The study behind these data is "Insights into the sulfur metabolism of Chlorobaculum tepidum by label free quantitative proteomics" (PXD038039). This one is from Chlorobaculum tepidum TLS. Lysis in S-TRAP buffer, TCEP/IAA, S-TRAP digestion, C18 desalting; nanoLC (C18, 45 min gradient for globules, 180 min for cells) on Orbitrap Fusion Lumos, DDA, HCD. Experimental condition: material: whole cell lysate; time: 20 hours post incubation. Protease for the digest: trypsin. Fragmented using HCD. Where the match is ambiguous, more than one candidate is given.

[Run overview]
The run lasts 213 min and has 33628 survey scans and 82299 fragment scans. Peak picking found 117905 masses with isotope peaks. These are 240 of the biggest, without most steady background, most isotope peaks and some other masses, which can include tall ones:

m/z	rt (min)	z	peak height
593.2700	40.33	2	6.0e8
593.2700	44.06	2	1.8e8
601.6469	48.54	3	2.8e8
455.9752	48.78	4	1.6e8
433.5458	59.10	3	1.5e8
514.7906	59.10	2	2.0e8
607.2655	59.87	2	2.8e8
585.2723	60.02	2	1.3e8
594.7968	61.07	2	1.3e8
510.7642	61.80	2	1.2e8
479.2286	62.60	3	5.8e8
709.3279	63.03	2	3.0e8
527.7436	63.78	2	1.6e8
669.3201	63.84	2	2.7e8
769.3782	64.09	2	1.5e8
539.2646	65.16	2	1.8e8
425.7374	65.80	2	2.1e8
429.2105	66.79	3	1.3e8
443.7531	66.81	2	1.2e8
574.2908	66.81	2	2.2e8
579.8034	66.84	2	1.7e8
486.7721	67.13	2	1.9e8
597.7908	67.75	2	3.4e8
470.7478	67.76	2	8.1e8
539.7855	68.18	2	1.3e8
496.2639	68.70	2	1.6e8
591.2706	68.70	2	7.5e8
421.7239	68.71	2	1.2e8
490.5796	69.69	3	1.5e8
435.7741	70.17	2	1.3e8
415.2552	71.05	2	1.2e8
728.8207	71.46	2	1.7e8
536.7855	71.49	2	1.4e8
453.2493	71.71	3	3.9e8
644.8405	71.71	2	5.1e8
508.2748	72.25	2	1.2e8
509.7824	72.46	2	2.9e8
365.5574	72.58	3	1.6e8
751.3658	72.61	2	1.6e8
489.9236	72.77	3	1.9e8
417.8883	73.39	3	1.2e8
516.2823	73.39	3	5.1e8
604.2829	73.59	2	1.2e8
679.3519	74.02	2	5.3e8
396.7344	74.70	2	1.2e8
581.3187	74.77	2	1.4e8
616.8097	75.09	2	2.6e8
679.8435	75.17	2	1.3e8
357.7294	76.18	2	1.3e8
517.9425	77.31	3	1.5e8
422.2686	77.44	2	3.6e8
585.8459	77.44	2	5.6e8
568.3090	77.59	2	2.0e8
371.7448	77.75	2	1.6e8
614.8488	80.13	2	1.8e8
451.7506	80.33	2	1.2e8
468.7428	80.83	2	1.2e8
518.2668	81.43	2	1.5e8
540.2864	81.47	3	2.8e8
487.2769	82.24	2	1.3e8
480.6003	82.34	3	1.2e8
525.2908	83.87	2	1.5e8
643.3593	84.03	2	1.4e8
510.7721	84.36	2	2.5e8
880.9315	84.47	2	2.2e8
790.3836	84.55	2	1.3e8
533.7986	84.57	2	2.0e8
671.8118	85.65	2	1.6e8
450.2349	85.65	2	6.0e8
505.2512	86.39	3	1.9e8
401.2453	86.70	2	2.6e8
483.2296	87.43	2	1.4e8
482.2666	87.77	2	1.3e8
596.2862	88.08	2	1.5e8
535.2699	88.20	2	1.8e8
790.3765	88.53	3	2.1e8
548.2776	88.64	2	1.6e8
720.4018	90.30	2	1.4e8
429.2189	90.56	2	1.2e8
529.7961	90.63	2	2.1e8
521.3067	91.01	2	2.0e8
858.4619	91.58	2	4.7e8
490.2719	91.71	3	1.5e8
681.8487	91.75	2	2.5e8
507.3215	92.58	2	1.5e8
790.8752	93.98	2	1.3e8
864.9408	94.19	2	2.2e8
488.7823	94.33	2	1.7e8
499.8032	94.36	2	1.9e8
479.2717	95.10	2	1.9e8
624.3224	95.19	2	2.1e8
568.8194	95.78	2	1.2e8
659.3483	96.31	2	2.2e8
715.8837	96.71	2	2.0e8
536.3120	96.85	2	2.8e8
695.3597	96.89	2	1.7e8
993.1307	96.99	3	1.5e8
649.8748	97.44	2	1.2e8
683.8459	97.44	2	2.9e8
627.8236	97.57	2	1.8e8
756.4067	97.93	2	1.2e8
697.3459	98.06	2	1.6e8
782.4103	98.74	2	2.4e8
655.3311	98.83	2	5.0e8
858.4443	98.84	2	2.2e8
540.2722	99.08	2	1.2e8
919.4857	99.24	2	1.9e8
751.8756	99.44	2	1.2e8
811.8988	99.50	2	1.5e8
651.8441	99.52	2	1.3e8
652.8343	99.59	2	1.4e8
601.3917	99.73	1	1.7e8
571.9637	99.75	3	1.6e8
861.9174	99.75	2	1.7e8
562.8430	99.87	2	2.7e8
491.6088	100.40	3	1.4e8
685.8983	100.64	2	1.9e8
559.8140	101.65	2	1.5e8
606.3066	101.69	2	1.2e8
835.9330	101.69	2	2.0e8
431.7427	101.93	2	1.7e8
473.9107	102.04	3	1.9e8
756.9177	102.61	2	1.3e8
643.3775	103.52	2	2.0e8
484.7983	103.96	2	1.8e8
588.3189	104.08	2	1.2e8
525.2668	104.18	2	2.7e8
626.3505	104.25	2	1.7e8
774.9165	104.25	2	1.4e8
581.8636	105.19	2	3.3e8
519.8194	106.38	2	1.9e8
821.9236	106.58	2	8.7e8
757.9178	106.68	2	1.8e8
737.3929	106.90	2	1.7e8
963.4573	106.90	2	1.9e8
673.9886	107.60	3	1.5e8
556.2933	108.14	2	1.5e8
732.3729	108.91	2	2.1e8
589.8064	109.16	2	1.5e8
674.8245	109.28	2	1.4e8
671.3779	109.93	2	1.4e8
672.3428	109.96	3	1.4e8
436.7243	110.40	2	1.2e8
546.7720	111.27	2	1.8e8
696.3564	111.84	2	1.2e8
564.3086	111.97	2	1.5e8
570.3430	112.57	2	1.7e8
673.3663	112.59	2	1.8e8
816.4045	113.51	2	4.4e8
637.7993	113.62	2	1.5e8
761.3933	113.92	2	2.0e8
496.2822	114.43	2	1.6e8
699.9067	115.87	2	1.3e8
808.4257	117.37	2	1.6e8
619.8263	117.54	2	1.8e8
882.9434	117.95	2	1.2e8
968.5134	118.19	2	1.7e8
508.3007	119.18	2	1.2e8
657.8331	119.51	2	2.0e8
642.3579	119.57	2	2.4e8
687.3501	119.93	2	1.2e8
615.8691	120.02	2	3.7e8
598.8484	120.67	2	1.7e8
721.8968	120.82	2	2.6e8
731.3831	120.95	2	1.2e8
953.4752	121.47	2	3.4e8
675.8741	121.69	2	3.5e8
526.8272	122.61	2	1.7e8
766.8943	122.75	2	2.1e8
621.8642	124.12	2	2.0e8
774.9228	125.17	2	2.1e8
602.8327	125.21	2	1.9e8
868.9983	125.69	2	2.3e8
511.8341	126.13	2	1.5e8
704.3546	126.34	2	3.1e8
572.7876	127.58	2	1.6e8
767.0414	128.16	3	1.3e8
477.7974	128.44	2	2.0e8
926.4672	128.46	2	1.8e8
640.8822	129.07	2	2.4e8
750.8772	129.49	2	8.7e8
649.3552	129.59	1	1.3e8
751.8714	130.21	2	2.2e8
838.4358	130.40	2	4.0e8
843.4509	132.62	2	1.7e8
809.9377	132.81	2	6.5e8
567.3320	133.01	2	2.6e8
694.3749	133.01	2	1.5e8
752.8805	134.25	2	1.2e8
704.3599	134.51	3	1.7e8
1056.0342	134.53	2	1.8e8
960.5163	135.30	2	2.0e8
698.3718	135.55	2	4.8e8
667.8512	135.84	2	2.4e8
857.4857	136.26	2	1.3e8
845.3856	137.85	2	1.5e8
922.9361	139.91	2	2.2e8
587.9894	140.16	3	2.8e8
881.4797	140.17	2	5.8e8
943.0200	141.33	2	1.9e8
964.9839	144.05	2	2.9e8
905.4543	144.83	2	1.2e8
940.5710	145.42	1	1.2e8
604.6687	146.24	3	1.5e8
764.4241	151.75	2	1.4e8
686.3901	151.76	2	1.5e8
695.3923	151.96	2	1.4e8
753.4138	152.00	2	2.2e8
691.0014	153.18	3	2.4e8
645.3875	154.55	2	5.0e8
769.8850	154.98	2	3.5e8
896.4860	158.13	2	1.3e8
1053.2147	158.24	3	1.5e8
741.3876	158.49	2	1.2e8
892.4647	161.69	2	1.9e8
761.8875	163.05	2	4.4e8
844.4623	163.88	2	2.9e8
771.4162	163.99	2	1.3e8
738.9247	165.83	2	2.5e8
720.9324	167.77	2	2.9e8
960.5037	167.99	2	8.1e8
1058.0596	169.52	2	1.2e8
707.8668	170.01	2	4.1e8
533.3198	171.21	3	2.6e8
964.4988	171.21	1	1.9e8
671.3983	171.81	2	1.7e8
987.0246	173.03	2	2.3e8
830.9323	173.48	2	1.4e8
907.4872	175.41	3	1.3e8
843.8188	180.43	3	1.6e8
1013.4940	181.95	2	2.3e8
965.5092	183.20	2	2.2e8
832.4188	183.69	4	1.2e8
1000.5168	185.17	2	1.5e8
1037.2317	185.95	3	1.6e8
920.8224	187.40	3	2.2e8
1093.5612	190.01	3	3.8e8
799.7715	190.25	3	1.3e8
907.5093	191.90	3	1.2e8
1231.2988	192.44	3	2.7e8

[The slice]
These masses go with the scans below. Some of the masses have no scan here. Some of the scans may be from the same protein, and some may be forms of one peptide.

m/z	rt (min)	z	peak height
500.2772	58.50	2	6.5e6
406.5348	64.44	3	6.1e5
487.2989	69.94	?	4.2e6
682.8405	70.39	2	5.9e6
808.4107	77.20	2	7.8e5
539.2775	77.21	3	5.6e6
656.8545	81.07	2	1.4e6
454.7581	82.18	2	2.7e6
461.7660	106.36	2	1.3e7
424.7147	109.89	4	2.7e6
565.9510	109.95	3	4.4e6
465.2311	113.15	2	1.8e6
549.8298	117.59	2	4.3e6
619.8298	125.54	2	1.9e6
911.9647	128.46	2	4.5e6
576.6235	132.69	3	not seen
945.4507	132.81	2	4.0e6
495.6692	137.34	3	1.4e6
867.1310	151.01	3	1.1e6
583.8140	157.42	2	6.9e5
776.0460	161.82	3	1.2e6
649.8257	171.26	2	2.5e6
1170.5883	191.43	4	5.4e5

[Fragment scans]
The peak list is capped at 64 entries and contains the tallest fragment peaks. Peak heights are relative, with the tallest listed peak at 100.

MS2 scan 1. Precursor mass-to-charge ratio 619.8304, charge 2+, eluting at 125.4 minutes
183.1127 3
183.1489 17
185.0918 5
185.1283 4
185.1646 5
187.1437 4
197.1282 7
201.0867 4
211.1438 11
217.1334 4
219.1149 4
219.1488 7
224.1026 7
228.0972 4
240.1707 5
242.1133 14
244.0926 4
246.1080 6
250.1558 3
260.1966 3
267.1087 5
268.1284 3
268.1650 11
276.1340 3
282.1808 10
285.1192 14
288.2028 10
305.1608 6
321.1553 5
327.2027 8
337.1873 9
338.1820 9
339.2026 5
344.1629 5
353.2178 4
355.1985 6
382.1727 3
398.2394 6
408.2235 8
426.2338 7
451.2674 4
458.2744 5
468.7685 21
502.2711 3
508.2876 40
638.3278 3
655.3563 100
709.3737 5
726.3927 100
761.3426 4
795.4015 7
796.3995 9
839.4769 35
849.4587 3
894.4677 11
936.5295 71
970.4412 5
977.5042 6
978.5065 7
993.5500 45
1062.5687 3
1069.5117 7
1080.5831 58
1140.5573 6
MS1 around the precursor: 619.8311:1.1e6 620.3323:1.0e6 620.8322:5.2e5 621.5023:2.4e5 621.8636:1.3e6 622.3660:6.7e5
Assigned peaks:
y5: 655.3563
y6: 726.3927
y8: 936.5295
y10: 1080.5831
y9: 993.5500
y4: 508.2876
y7: 839.4769
y8^2: 468.7685
PL-CO internal: 183.1489
SGP internal: 242.1133
b4-H2O: 285.1192
GPL internal: 268.1650
PL internal: 211.1438
PLA internal: 282.1808
y2: 338.1820
SGP-H2O internal: 224.1026
b3: 246.1080
SGPL internal: 355.1985
GPLA internal: 339.2026
y2-NH3: 321.1553
LA internal: 185.1283
y3: 451.2674
b3-H2O: 228.0972
AF internal: 219.1149
AFG internal: 276.1340
y10-H2O: 1062.5687
y5-NH3: 638.3278
b5-H2O: 382.1727
Call: SASGPLAFGLYR (prob. 99%)
Source protein: DUF3298 domain-containing protein (CT1080, Q8KDH0)

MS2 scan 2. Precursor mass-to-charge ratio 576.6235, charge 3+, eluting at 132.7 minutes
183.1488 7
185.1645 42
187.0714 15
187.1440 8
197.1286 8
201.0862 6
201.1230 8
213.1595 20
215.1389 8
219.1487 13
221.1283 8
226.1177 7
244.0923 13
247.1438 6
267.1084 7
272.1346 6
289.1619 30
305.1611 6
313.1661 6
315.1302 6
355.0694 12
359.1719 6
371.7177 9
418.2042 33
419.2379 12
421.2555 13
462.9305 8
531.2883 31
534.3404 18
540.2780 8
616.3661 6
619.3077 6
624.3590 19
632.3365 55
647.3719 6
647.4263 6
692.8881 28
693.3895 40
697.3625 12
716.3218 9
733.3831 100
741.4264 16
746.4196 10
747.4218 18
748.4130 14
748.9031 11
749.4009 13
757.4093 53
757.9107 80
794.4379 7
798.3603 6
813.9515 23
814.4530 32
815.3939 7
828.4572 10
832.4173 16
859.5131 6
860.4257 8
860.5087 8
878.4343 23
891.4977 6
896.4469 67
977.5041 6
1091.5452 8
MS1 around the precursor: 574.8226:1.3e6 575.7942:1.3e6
Assigned peaks:
y6: 733.3831
y7: 896.4469
y5: 632.3365
y3: 418.2042
y4: 531.2883
y2: 289.1619
y7-H2O: 878.4343
b8: 832.4173
b7-NH3: 716.3218
y9-H2O: 1091.5452
b8-NH3: 815.3939
b6: 619.3077
AEN internal: 315.1302
y2-NH3: 272.1346
y8-H2O: 977.5041
Call: LGFTAENVYTTLENR (prob. 99%)
Source protein: Hydrogenase/sulfur reductase, gamma subunit (hydG-2, Q8KD07)

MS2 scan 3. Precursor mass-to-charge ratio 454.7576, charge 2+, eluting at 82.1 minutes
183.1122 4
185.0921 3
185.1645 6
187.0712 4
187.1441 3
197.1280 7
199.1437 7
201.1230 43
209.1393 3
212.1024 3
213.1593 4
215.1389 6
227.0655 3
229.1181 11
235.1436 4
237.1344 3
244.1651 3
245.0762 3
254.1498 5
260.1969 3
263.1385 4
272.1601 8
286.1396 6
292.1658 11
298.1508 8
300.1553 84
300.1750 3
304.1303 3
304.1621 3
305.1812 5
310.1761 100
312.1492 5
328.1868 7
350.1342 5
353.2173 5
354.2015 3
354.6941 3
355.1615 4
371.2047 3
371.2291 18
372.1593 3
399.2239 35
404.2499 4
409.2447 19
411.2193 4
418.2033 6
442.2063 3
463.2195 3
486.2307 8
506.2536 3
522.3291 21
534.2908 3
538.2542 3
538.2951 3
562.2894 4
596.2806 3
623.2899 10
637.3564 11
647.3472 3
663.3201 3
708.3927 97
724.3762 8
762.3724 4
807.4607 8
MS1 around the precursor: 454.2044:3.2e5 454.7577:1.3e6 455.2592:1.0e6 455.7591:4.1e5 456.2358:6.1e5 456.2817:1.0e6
Assigned peaks:
y2: 310.1761
y6: 708.3927
ADL internal: 300.1553
b2: 201.1230
VADL internal: 399.2239
y4: 522.3291
y3: 409.2447
y5: 637.3564
DL internal: 229.1181
y2-H2O: 292.1658
b3: 272.1601
y7: 807.4607
DLV internal: 328.1868
VAD internal: 286.1396
LV-CO internal: 185.1645
b3-H2O: 254.1498
b2-H2O: 183.1122
AD internal: 187.0712
LV internal: 213.1593
VY-CO internal: 235.1436
VY internal: 263.1385
a3: 244.1651
Call: TVADLVYK (prob. 99%)
Source protein: Hydrogenase/sulfur reductase, gamma subunit (hydG-2, Q8KD07)

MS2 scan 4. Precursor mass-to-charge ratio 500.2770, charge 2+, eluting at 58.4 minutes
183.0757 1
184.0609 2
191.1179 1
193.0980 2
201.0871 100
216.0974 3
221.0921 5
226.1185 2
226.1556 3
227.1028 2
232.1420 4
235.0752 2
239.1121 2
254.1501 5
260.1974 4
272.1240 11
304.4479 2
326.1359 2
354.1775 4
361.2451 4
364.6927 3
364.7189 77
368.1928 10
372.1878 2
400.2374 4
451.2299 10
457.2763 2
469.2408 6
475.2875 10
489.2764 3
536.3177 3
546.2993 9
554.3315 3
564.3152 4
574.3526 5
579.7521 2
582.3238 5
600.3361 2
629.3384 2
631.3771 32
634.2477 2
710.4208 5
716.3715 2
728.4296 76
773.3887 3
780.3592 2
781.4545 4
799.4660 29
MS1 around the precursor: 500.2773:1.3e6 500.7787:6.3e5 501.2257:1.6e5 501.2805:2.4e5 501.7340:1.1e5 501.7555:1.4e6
Assigned peaks:
b2: 201.0871
y7^2: 364.7189
y7: 728.4296
y6: 631.3771
y8: 799.4660
b3: 272.1240
y4: 475.2875
PGVN internal: 368.1928
PGVNT internal: 469.2408
PGV internal: 254.1501
PGVNTL internal: 582.3238
y5: 574.3526
y7-H2O: 710.4208
y8^2: 400.2374
y3: 361.2451
y2: 260.1974
y8-H2O: 781.4545
NT internal: 216.0974
y4-H2O: 457.2763
GVNT internal: 372.1878
APG internal: 226.1185
b2-H2O: 183.0757
Call: AEAPGVNTLK (prob. 99%)
Source protein: Hydrogenase/sulfur reductase, gamma subunit (hydG-2, Q8KD07)

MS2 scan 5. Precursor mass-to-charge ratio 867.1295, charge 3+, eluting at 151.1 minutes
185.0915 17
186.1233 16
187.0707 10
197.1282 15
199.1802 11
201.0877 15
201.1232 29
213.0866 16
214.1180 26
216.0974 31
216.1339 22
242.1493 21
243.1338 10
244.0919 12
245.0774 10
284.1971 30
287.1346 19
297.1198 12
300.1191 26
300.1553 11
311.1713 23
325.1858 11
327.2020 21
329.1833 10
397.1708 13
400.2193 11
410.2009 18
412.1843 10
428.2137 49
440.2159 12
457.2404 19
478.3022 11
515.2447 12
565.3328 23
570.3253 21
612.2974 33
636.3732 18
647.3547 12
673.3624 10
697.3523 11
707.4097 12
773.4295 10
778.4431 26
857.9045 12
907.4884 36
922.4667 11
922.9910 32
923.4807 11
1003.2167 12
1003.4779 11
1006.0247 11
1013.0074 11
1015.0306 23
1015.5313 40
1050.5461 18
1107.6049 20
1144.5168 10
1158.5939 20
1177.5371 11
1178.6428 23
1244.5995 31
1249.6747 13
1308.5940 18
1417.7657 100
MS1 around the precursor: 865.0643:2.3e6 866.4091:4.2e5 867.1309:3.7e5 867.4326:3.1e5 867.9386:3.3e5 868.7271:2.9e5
Assigned peaks:
y15: 1417.7657
PDSK internal: 428.2137
y21^2 13C: 1015.5313
y9: 907.4884
PSPDSK internal: 612.2974
y19^2: 922.9910
b3: 284.1971
y8: 778.4431
SPD internal: 300.1191
AAA internal: 214.1180
PAAA internal: 311.1713
y12: 1178.6428
y21^2: 1015.0306
y5: 565.3328
b6: 570.3253
y11: 1107.6049
SQA internal: 287.1346
y6: 636.3732
y22^2: 1050.5461
PSPD internal: 397.1708
y13: 1249.6747
y7: 707.4097
y21-H2O^2: 1006.0247
ISQA internal: 400.2193
y4: 478.3022
y16^2: 773.4295
ISQ internal: 329.1833
Call: AVISQAPSPDSKPAAASIEAAASAFIK isolated at M+1 (prob. 98%)
Source protein: DUF3298 domain-containing protein (CT1080, Q8KDH0)

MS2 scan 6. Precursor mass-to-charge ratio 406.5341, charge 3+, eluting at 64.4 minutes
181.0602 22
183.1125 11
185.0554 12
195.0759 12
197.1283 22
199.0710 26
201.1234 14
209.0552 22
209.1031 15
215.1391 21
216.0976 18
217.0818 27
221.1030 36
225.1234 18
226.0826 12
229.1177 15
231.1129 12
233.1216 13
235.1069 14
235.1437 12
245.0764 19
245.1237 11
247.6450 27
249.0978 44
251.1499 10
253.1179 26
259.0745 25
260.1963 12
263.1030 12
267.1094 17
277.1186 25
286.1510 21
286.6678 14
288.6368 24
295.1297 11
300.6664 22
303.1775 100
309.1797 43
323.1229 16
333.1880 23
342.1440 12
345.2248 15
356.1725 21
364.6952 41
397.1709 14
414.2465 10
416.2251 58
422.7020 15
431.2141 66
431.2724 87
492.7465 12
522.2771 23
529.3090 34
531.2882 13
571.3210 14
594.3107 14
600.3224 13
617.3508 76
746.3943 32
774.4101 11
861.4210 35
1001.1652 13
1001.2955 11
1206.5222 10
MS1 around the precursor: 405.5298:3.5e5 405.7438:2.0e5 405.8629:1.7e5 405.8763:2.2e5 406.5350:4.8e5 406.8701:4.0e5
Assigned peaks:
y2: 303.1775
y3: 431.2724
y4: 617.3508
y6^2: 431.2141
y4^2: 309.1797
y5-H2O^2: 364.6952
y6: 861.4210
y5: 746.3943
y4-NH3^2: 300.6664
y2-NH3: 286.1510
a2: 216.0976
y6-NH3^2: 422.7020
y4-NH3: 600.3224
b2-H2O: 226.0826
y3-NH3: 414.2465
Call: NELDEWKQR (prob. 99%)
Source protein: Hydrogenase/sulfur reductase, gamma subunit (hydG-2, Q8KD07)

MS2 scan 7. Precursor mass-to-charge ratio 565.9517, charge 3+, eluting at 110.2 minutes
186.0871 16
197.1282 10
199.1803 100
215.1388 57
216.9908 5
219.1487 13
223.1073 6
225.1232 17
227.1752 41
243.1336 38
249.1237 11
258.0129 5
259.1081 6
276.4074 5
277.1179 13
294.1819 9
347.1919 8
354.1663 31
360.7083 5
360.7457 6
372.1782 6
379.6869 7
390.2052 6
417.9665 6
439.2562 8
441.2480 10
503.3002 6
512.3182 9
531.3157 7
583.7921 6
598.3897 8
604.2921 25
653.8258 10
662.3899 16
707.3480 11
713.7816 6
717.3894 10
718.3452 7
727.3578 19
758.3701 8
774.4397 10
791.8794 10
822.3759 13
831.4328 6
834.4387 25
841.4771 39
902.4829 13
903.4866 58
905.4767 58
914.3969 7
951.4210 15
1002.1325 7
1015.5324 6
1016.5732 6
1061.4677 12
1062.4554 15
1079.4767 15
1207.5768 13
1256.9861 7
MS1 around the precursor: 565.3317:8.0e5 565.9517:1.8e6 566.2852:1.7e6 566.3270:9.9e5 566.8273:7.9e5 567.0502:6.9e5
Assigned peaks:
a2: 215.1388
b2: 243.1336
y9^2: 604.2921
y11^2: 727.3578
b2-H2O: 225.1232
y8-NH3: 1062.4554
y7: 951.4210
y8: 1079.4767
y9: 1207.5768
y6: 822.3759
y8-H2O: 1061.4677
y5: 707.3480
y12^2: 791.8794
y3: 441.2480
y10^2: 653.8258
y2: 294.1819
y11-H2O^2: 718.3452
b3: 390.2052
FVKQ internal: 503.3002
Call: LEFVKQEDHEFFK (prob. 99%)
Source protein: Hydrogenase/sulfur reductase, gamma subunit (hydG-2, Q8KD07)

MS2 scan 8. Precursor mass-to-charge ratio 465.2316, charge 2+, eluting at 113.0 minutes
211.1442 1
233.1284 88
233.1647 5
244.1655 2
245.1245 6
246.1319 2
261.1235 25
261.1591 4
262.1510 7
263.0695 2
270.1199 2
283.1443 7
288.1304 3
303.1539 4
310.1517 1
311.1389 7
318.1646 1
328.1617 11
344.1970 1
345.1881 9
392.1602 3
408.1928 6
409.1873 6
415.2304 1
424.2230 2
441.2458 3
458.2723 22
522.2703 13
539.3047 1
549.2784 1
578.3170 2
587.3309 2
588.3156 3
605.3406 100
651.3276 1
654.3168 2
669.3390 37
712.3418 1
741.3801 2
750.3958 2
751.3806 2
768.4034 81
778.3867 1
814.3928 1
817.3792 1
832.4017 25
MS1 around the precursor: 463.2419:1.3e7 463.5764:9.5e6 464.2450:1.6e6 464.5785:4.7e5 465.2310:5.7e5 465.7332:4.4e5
Assigned peaks: none
Call: no reliable match

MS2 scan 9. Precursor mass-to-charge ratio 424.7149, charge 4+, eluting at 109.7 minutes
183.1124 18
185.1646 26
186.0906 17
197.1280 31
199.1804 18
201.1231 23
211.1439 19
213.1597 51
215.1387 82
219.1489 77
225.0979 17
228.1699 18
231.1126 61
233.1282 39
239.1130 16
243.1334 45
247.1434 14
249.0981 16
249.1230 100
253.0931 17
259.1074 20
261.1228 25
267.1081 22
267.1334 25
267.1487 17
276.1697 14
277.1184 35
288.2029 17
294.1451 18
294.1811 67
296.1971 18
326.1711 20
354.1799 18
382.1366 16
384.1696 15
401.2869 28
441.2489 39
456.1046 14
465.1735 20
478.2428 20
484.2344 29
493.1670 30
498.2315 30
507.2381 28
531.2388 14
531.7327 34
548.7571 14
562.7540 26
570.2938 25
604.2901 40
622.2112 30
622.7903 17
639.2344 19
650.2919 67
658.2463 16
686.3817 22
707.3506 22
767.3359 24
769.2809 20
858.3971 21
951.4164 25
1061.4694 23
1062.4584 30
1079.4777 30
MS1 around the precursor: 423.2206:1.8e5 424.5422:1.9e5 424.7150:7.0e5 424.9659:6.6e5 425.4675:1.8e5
Same neutral mass as scan 7, at another charge. The peaks in common include that scan's b2, y2, y3, y5, y7, y8 and y9^2.
Assigned peaks:
a2: 215.1387
y2: 294.1811
b2: 243.1334
y9^2: 604.2901
y3: 441.2489
y8-NH3^2: 531.7327
y8-NH3: 1062.4584
y8: 1079.4777
y7: 951.4164
y4: 570.2938
y8-H2O: 1061.4694
y5: 707.3506
y5^2: 354.1799
EDH internal: 382.1366
y8-H2O^2: 531.2388
y2-H2O: 276.1697
Call: LEFVKQEDHEFFK (prob. 99%)
Source protein: Hydrogenase/sulfur reductase, gamma subunit (hydG-2, Q8KD07)

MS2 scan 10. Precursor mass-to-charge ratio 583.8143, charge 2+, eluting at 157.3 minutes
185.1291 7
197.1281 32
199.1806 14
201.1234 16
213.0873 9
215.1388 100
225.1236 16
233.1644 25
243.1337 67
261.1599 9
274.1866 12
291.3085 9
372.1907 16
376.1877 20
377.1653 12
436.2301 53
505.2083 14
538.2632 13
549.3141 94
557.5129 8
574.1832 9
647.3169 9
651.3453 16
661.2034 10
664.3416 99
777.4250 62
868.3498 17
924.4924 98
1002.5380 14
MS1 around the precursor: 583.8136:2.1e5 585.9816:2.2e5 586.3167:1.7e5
Assigned peaks:
a2: 215.1388
y6: 664.3416
y8: 924.4924
y5: 549.3141
b2: 243.1337
y7: 777.4250
y4: 436.2301
LF-CO internal: 233.1644
FLD internal: 376.1877
b2-H2O: 225.1236
b3-H2O: 372.1907
y6-NH3: 647.3169
LF internal: 261.1599
Call: ELFLDIGGFR (prob. 99%)
Source protein: Glycosyl transferase (CT1271, Q8KCY6)

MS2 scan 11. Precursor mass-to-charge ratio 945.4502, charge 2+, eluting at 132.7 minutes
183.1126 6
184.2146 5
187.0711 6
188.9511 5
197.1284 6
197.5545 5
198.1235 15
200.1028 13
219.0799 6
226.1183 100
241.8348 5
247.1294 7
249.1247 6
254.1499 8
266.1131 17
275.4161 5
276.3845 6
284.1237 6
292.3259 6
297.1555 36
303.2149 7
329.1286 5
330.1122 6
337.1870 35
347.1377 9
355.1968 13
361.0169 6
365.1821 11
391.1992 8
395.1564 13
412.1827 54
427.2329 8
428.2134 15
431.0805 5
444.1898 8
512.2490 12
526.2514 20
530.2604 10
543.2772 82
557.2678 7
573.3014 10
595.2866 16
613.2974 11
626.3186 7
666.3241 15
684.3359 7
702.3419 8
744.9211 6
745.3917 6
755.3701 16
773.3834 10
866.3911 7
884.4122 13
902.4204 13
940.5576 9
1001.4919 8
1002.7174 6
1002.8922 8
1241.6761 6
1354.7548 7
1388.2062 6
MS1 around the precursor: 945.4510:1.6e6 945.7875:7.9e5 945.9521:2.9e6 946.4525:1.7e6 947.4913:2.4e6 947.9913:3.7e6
Assigned peaks:
y5: 543.2772
PQAD internal: 412.1827
PQA internal: 297.1555
y5-NH3: 526.2514
b3-H2O: 266.1131
b8-H2O: 755.3701
y4-H2O: 428.2134
b9: 902.4204
b9-H2O: 884.4122
b5-H2O: 512.2490
b6-H2O: 613.2974
b4-H2O: 365.1821
b5: 530.2604
b8: 773.3834
QAM(ox) internal: 347.1377
GPV internal: 254.1499
FTAA internal: 391.1992
b10: 1001.4919
b7: 702.3419
QAM(ox)P internal: 444.1898
b7-H2O: 684.3359
y2: 247.1294
a8: 745.3917
b3: 284.1237
b2: 187.0711
Call: EGPVFTAAEVQAM(ox)PQADL (prob. 99%)
Source protein: Hydrogenase/sulfur reductase, gamma subunit (hydG-2, Q8KD07)

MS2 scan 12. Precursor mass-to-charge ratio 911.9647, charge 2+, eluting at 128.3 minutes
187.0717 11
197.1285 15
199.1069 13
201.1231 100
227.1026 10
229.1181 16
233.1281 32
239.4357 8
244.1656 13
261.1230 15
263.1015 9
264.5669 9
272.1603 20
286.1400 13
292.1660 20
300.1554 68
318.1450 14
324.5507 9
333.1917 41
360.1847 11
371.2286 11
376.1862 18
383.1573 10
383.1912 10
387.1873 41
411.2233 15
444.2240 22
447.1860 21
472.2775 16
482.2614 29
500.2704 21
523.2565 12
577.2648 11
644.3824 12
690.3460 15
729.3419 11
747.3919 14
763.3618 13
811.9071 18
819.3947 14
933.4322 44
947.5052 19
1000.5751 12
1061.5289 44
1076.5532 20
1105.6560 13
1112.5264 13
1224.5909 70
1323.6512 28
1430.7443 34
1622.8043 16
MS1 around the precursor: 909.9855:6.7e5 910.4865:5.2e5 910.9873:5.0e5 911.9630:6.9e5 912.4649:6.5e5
Against scan 3, the neutral mass is about 914.41 Da heavier. Shared peaks include scan 3's b2 and b3. Shifted by that mass: that scan's y2 to 1224.5909 (y9 here), y3 to 1323.6512 (y10 here), y6 to 1622.8043 (y13 here).
Assigned peaks:
b2: 201.1231
y9: 1224.5909
ADL internal: 300.1554
y8: 1061.5289
y7: 933.4322
y2: 333.1917
b4: 387.1873
b5-H2O: 482.2614
y10: 1323.6512
y3-H2O: 444.2240
b5: 500.2704
b3: 272.1603
YK internal: 292.1660
y13^2: 811.9071
a5: 472.2775
DL internal: 229.1181
y13: 1622.8043
y5: 690.3460
y6: 819.3947
VAD internal: 286.1400
a3: 244.1656
y4: 577.2648
AD internal: 187.0717
Call: TVADLVYKNELDEWK (prob. 99%)
Source protein: Hydrogenase/sulfur reductase, gamma subunit (hydG-2, Q8KD07)

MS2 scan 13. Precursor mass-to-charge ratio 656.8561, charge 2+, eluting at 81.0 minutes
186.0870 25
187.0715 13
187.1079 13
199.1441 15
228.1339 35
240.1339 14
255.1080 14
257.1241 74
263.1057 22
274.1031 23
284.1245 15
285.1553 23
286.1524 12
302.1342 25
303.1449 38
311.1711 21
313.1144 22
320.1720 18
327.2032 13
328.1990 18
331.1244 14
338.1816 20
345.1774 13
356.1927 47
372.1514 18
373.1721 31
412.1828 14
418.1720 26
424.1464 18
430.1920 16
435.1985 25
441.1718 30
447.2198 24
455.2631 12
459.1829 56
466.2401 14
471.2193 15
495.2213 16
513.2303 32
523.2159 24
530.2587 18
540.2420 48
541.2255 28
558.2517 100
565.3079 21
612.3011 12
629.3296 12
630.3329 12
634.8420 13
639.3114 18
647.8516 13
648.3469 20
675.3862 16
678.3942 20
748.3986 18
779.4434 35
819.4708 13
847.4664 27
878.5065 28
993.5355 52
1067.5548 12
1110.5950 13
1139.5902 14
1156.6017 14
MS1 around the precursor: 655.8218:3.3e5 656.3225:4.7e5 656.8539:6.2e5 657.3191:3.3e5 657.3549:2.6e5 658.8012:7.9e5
Assigned peaks:
y9: 993.5355
b2-NH3: 303.1449
y7: 779.4434
y8: 878.5065
b7: 847.4664
b3-NH3: 418.1720
b3: 435.1985
y5: 565.3079
parent-NH3^2: 648.3469
y6: 678.3942
b2: 320.1720
b6: 748.3986
y4: 466.2401
a7: 819.4708
parent-H2O^2: 647.8516
b9: 1067.5548
y3-NH3: 286.1524
Call: YRDVTIVYGAR (prob. 99%)
Source protein: Hydrogenase/sulfur reductase, gamma subunit (hydG-2, Q8KD07)

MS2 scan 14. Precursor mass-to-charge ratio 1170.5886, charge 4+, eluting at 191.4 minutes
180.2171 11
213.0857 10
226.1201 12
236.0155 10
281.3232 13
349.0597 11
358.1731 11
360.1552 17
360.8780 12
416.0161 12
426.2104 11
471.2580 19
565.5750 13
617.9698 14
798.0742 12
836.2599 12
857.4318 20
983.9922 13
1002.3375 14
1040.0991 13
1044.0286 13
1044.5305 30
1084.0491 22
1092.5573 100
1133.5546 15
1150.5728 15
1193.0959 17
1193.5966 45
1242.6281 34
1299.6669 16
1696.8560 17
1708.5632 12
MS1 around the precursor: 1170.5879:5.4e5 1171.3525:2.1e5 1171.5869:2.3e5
Assigned peaks: none
Call: unidentified

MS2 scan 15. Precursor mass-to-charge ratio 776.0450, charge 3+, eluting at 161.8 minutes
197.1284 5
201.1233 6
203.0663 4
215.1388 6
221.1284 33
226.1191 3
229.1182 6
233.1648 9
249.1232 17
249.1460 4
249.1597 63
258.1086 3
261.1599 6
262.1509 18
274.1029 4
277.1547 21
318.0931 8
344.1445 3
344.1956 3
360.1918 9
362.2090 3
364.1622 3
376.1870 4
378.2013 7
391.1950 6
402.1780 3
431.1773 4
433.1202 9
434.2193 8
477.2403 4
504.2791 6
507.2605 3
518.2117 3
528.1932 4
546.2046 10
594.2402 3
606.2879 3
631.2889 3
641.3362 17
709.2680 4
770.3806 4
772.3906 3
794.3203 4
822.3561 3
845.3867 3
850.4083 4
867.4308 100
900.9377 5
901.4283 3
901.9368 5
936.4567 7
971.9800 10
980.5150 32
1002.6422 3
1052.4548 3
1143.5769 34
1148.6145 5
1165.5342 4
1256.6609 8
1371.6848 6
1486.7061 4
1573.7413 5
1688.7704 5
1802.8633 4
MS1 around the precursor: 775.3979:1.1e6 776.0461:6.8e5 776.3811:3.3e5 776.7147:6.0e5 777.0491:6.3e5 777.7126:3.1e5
Assigned peaks:
y7: 867.4308
a2: 249.1597
y9: 1143.5769
TF-CO internal: 221.1284
y8: 980.5150
b2: 277.1547
y2: 262.1509
y5: 641.3362
TF internal: 249.1232
b3-H2O: 360.1918
DSDD internal: 433.1202
FL-CO internal: 233.1648
y7^2: 434.2193
DSD internal: 318.0931
y10: 1256.6609
b3: 378.2013
y11: 1371.6848
LD internal: 229.1182
IT internal: 215.1388
LD-CO internal: 201.1233
FL internal: 261.1599
y3: 391.1950
y4: 504.2791
IT-H2O internal: 197.1284
y13: 1573.7413
y15^2 13C: 901.9368
y14: 1688.7704
FLD internal: 376.1870
LDSD internal: 431.1773
y7-NH3: 850.4083
y6: 770.3806
b10-H2O: 1165.5342
y12: 1486.7061
DS internal: 203.0663
b4-H2O: 507.2605
ITF-H2O internal: 344.1956
y15^2: 901.4283
PEHLE internal: 606.2879
ITF internal: 362.2090
b9-H2O: 1052.4548
DDL internal: 344.1445
PEH internal: 364.1622
Call: YITFLDSDDLYLPEHLESR (prob. 99%)
Source protein: Glycosyl transferase (CT1271, Q8KCY6)

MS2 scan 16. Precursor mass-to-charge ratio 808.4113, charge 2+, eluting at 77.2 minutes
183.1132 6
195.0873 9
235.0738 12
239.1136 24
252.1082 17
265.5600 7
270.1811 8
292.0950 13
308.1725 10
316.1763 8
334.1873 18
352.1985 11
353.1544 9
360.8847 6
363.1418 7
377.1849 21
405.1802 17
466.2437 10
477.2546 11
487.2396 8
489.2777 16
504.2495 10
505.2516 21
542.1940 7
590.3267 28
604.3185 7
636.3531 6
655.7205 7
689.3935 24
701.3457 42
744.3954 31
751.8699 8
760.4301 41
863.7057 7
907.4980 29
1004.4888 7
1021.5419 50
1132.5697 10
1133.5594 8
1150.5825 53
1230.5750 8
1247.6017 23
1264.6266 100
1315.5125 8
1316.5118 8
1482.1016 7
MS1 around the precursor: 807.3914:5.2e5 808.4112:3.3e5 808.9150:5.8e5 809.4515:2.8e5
Assigned peaks:
y12: 1264.6266
y11: 1150.5825
y10: 1021.5419
y13^2: 701.3457
y8: 760.4301
y9: 907.4980
y6: 590.3267
TH internal: 239.1136
y7: 689.3935
y12-NH3: 1247.6017
b3-H2O: 334.1873
HN internal: 252.1082
y5: 489.2777
b3: 352.1985
b4: 466.2437
y11-H2O: 1132.5697
THN internal: 353.1544
y11-NH3: 1133.5594
y14^2: 751.8699
Call: ITHNENFAVTGSGIR (prob. 99%)
Source protein: DUF3298 domain-containing protein (CT1080, Q8KDH0)

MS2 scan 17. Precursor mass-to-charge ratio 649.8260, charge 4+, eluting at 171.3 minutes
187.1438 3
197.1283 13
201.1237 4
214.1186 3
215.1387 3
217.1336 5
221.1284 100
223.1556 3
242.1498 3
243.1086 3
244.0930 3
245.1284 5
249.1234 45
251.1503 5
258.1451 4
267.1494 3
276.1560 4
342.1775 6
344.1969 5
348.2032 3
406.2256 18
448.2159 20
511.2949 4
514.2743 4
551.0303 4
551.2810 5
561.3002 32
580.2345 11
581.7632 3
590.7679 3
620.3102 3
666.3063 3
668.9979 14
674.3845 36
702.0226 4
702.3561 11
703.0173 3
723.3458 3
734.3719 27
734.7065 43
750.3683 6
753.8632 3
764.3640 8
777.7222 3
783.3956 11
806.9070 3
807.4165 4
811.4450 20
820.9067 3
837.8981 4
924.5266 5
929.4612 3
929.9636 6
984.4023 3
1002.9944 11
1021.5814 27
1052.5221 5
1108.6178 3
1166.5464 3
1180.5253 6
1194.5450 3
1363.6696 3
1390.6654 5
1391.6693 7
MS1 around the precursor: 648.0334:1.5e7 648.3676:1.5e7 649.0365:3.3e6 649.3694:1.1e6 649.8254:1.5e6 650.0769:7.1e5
Assigned peaks: none
Call: not identified

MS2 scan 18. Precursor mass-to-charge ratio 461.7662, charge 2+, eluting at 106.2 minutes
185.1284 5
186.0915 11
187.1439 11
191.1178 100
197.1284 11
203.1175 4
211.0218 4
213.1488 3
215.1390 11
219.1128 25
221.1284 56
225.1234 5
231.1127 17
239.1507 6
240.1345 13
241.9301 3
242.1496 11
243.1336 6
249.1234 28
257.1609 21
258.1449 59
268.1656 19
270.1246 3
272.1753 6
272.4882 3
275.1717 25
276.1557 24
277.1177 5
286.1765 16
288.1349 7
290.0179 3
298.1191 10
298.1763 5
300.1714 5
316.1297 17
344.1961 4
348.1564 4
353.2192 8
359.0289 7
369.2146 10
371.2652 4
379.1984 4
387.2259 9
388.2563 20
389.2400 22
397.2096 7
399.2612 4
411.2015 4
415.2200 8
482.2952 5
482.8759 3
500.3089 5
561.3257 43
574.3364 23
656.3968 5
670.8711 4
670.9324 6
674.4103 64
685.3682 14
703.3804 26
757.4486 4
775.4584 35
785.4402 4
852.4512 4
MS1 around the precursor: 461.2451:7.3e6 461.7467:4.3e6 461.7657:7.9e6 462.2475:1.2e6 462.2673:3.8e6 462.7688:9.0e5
Assigned peaks:
y6: 674.4103
y2-H2O: 258.1449
a2: 221.1284
y5: 561.3257
y7: 775.4584
b2: 249.1234
y2: 276.1557
y3: 389.2400
LTA-H2O internal: 268.1656
b2-H2O: 231.1127
LTA internal: 286.1765
TLTA internal: 387.2259
TALE internal: 415.2200
y6-H2O: 656.3968
y7-H2O: 757.4486
LTAL internal: 399.2612
b3-H2O: 344.1961
Call: FTLTALEK (prob. 99%)
Source protein: Hydrogenase/sulfur reductase, gamma subunit (hydG-2, Q8KD07)
Probable second peptide in the scan: AFEWLQK/2 at m/z 461.25, with b2 219.1128, y2 275.1717, b3 348.1564, y3 388.2563, y4 574.3364, y5 703.3804

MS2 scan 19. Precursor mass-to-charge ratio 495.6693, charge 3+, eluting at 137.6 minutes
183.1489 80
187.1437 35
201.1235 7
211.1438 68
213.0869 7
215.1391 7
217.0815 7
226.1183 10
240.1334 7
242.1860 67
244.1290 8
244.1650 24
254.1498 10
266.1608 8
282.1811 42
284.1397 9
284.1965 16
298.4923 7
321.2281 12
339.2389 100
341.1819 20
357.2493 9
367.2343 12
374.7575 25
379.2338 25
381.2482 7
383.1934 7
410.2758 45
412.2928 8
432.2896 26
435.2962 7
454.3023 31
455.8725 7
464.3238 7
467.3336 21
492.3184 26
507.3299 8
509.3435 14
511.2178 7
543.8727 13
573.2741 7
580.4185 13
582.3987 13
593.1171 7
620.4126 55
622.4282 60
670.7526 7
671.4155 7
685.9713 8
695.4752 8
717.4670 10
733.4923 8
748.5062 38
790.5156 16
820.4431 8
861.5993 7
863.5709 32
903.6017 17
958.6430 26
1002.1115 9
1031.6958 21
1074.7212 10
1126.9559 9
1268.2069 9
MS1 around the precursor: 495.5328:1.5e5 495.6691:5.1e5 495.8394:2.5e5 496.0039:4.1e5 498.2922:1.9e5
Assigned peaks:
y3-H2O: 339.2389
b6: 622.4282
PLPALK internal: 620.4126
PALK internal: 410.2758
LPA internal: 282.1811
y8: 863.5709
y4: 454.3023
b5-NH3: 492.3184
y8^2: 432.2896
PLPA internal: 379.2338
y2: 244.1650
KPIK internal: 467.3336
b10: 1031.6958
b9: 903.6017
b3: 284.1965
b8: 790.5156
b5: 509.3435
y5: 582.3987
y3: 357.2493
b4: 412.2928
y6: 695.4752
PALKP internal: 507.3299
Call: GILKPLPALKPIKP (prob. 99%)
Source protein: DUF3298 domain-containing protein (CT1080, Q8KDH0)

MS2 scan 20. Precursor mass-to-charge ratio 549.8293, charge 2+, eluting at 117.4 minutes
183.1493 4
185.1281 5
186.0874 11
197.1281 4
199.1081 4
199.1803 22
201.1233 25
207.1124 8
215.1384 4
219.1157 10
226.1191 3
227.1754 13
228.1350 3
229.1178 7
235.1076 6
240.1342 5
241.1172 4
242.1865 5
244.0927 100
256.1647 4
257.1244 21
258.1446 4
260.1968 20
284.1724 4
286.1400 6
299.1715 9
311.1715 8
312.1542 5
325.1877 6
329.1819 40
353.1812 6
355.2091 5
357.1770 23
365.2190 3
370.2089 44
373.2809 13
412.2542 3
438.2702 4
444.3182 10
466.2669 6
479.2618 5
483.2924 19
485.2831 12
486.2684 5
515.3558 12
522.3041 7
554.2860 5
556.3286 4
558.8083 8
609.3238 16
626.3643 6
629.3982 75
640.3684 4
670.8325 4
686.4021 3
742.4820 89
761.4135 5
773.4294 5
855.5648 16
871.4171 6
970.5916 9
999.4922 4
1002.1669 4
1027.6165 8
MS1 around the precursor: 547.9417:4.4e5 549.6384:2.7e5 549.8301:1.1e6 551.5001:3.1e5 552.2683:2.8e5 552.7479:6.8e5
Assigned peaks:
b3: 244.0927
y7: 742.4820
y6: 629.3982
INAA internal: 370.2089
a4: 329.1819
DI-CO internal: 201.1233
b4: 357.1770
II-CO internal: 199.1803
NAA internal: 257.1244
y2: 260.1968
y8: 855.5648
II internal: 227.1754
y3: 373.2809
y5: 515.3558
NA internal: 186.0874
y4: 444.3182
y9: 970.5916
INA internal: 299.1715
y10: 1027.6165
DI internal: 229.1178
GDI internal: 286.1400
AI internal: 185.1281
y2-H2O: 242.1865
AAI internal: 256.1647
IN internal: 228.1350
IINA internal: 412.2542
Call: AGDIINAAILK (prob. 99%)
Source protein: DUF3298 domain-containing protein (CT1080, Q8KDH0)

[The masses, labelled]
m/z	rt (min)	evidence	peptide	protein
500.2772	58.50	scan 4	AEAPGVNTLK	hydG-2
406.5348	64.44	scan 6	NELDEWKQR	hydG-2
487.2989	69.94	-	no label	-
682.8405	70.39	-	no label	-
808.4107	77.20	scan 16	ITHNENFAVTGSGIR	DUF3298 domain-containing protein (Q8KDH0)
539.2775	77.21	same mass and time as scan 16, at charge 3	ITHNENFAVTGSGIR	DUF3298 domain-containing protein (Q8KDH0)
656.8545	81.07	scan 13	YRDVTIVYGAR	hydG-2
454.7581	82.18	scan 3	TVADLVYK	hydG-2
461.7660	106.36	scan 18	FTLTALEK	hydG-2
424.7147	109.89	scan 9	LEFVKQEDHEFFK	hydG-2
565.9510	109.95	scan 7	LEFVKQEDHEFFK	hydG-2
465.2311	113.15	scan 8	no label	-
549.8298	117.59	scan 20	AGDIINAAILK	DUF3298 domain-containing protein (Q8KDH0)
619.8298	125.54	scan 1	SASGPLAFGLYR	DUF3298 domain-containing protein (Q8KDH0)
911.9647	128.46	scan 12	TVADLVYKNELDEWK	hydG-2
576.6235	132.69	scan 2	LGFTAENVYTTLENR	hydG-2
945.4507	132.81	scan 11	EGPVFTAAEVQAM(ox)PQADL	hydG-2
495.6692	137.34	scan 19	GILKPLPALKPIKP	DUF3298 domain-containing protein (Q8KDH0)
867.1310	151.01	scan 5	AVISQAPSPDSKPAAASIEAAASAFIK isolated at M+1	DUF3298 domain-containing protein (Q8KDH0)
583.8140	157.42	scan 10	ELFLDIGGFR	Glycosyl transferase (Q8KCY6)
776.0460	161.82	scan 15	YITFLDSDDLYLPEHLESR	Glycosyl transferase (Q8KCY6)
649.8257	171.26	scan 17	no label	-
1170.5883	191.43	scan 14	no label	-

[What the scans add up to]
- Scans 1, 5, 16, 19 and 20: 5 peptides of DUF3298 domain-containing protein (CT1080, Q8KDH0). These scans cover residues 25-36, 61-98, 208-222 and 249-262 of its 262 residues.
- Scans 2, 3, 4, 6, 7, 9, 11, 12, 13 and 18: 9 peptides of Hydrogenase/sulfur reductase, gamma subunit (hydG-2, Q8KD07). These scans cover residues 15-37, 139-166, 218-240 and 261-278 of its 278 residues.
- Scans 10 and 15: 2 peptides of Glycosyl transferase (CT1271, Q8KCY6). These scans cover residues 92-110 and 161-170 of its 217 residues.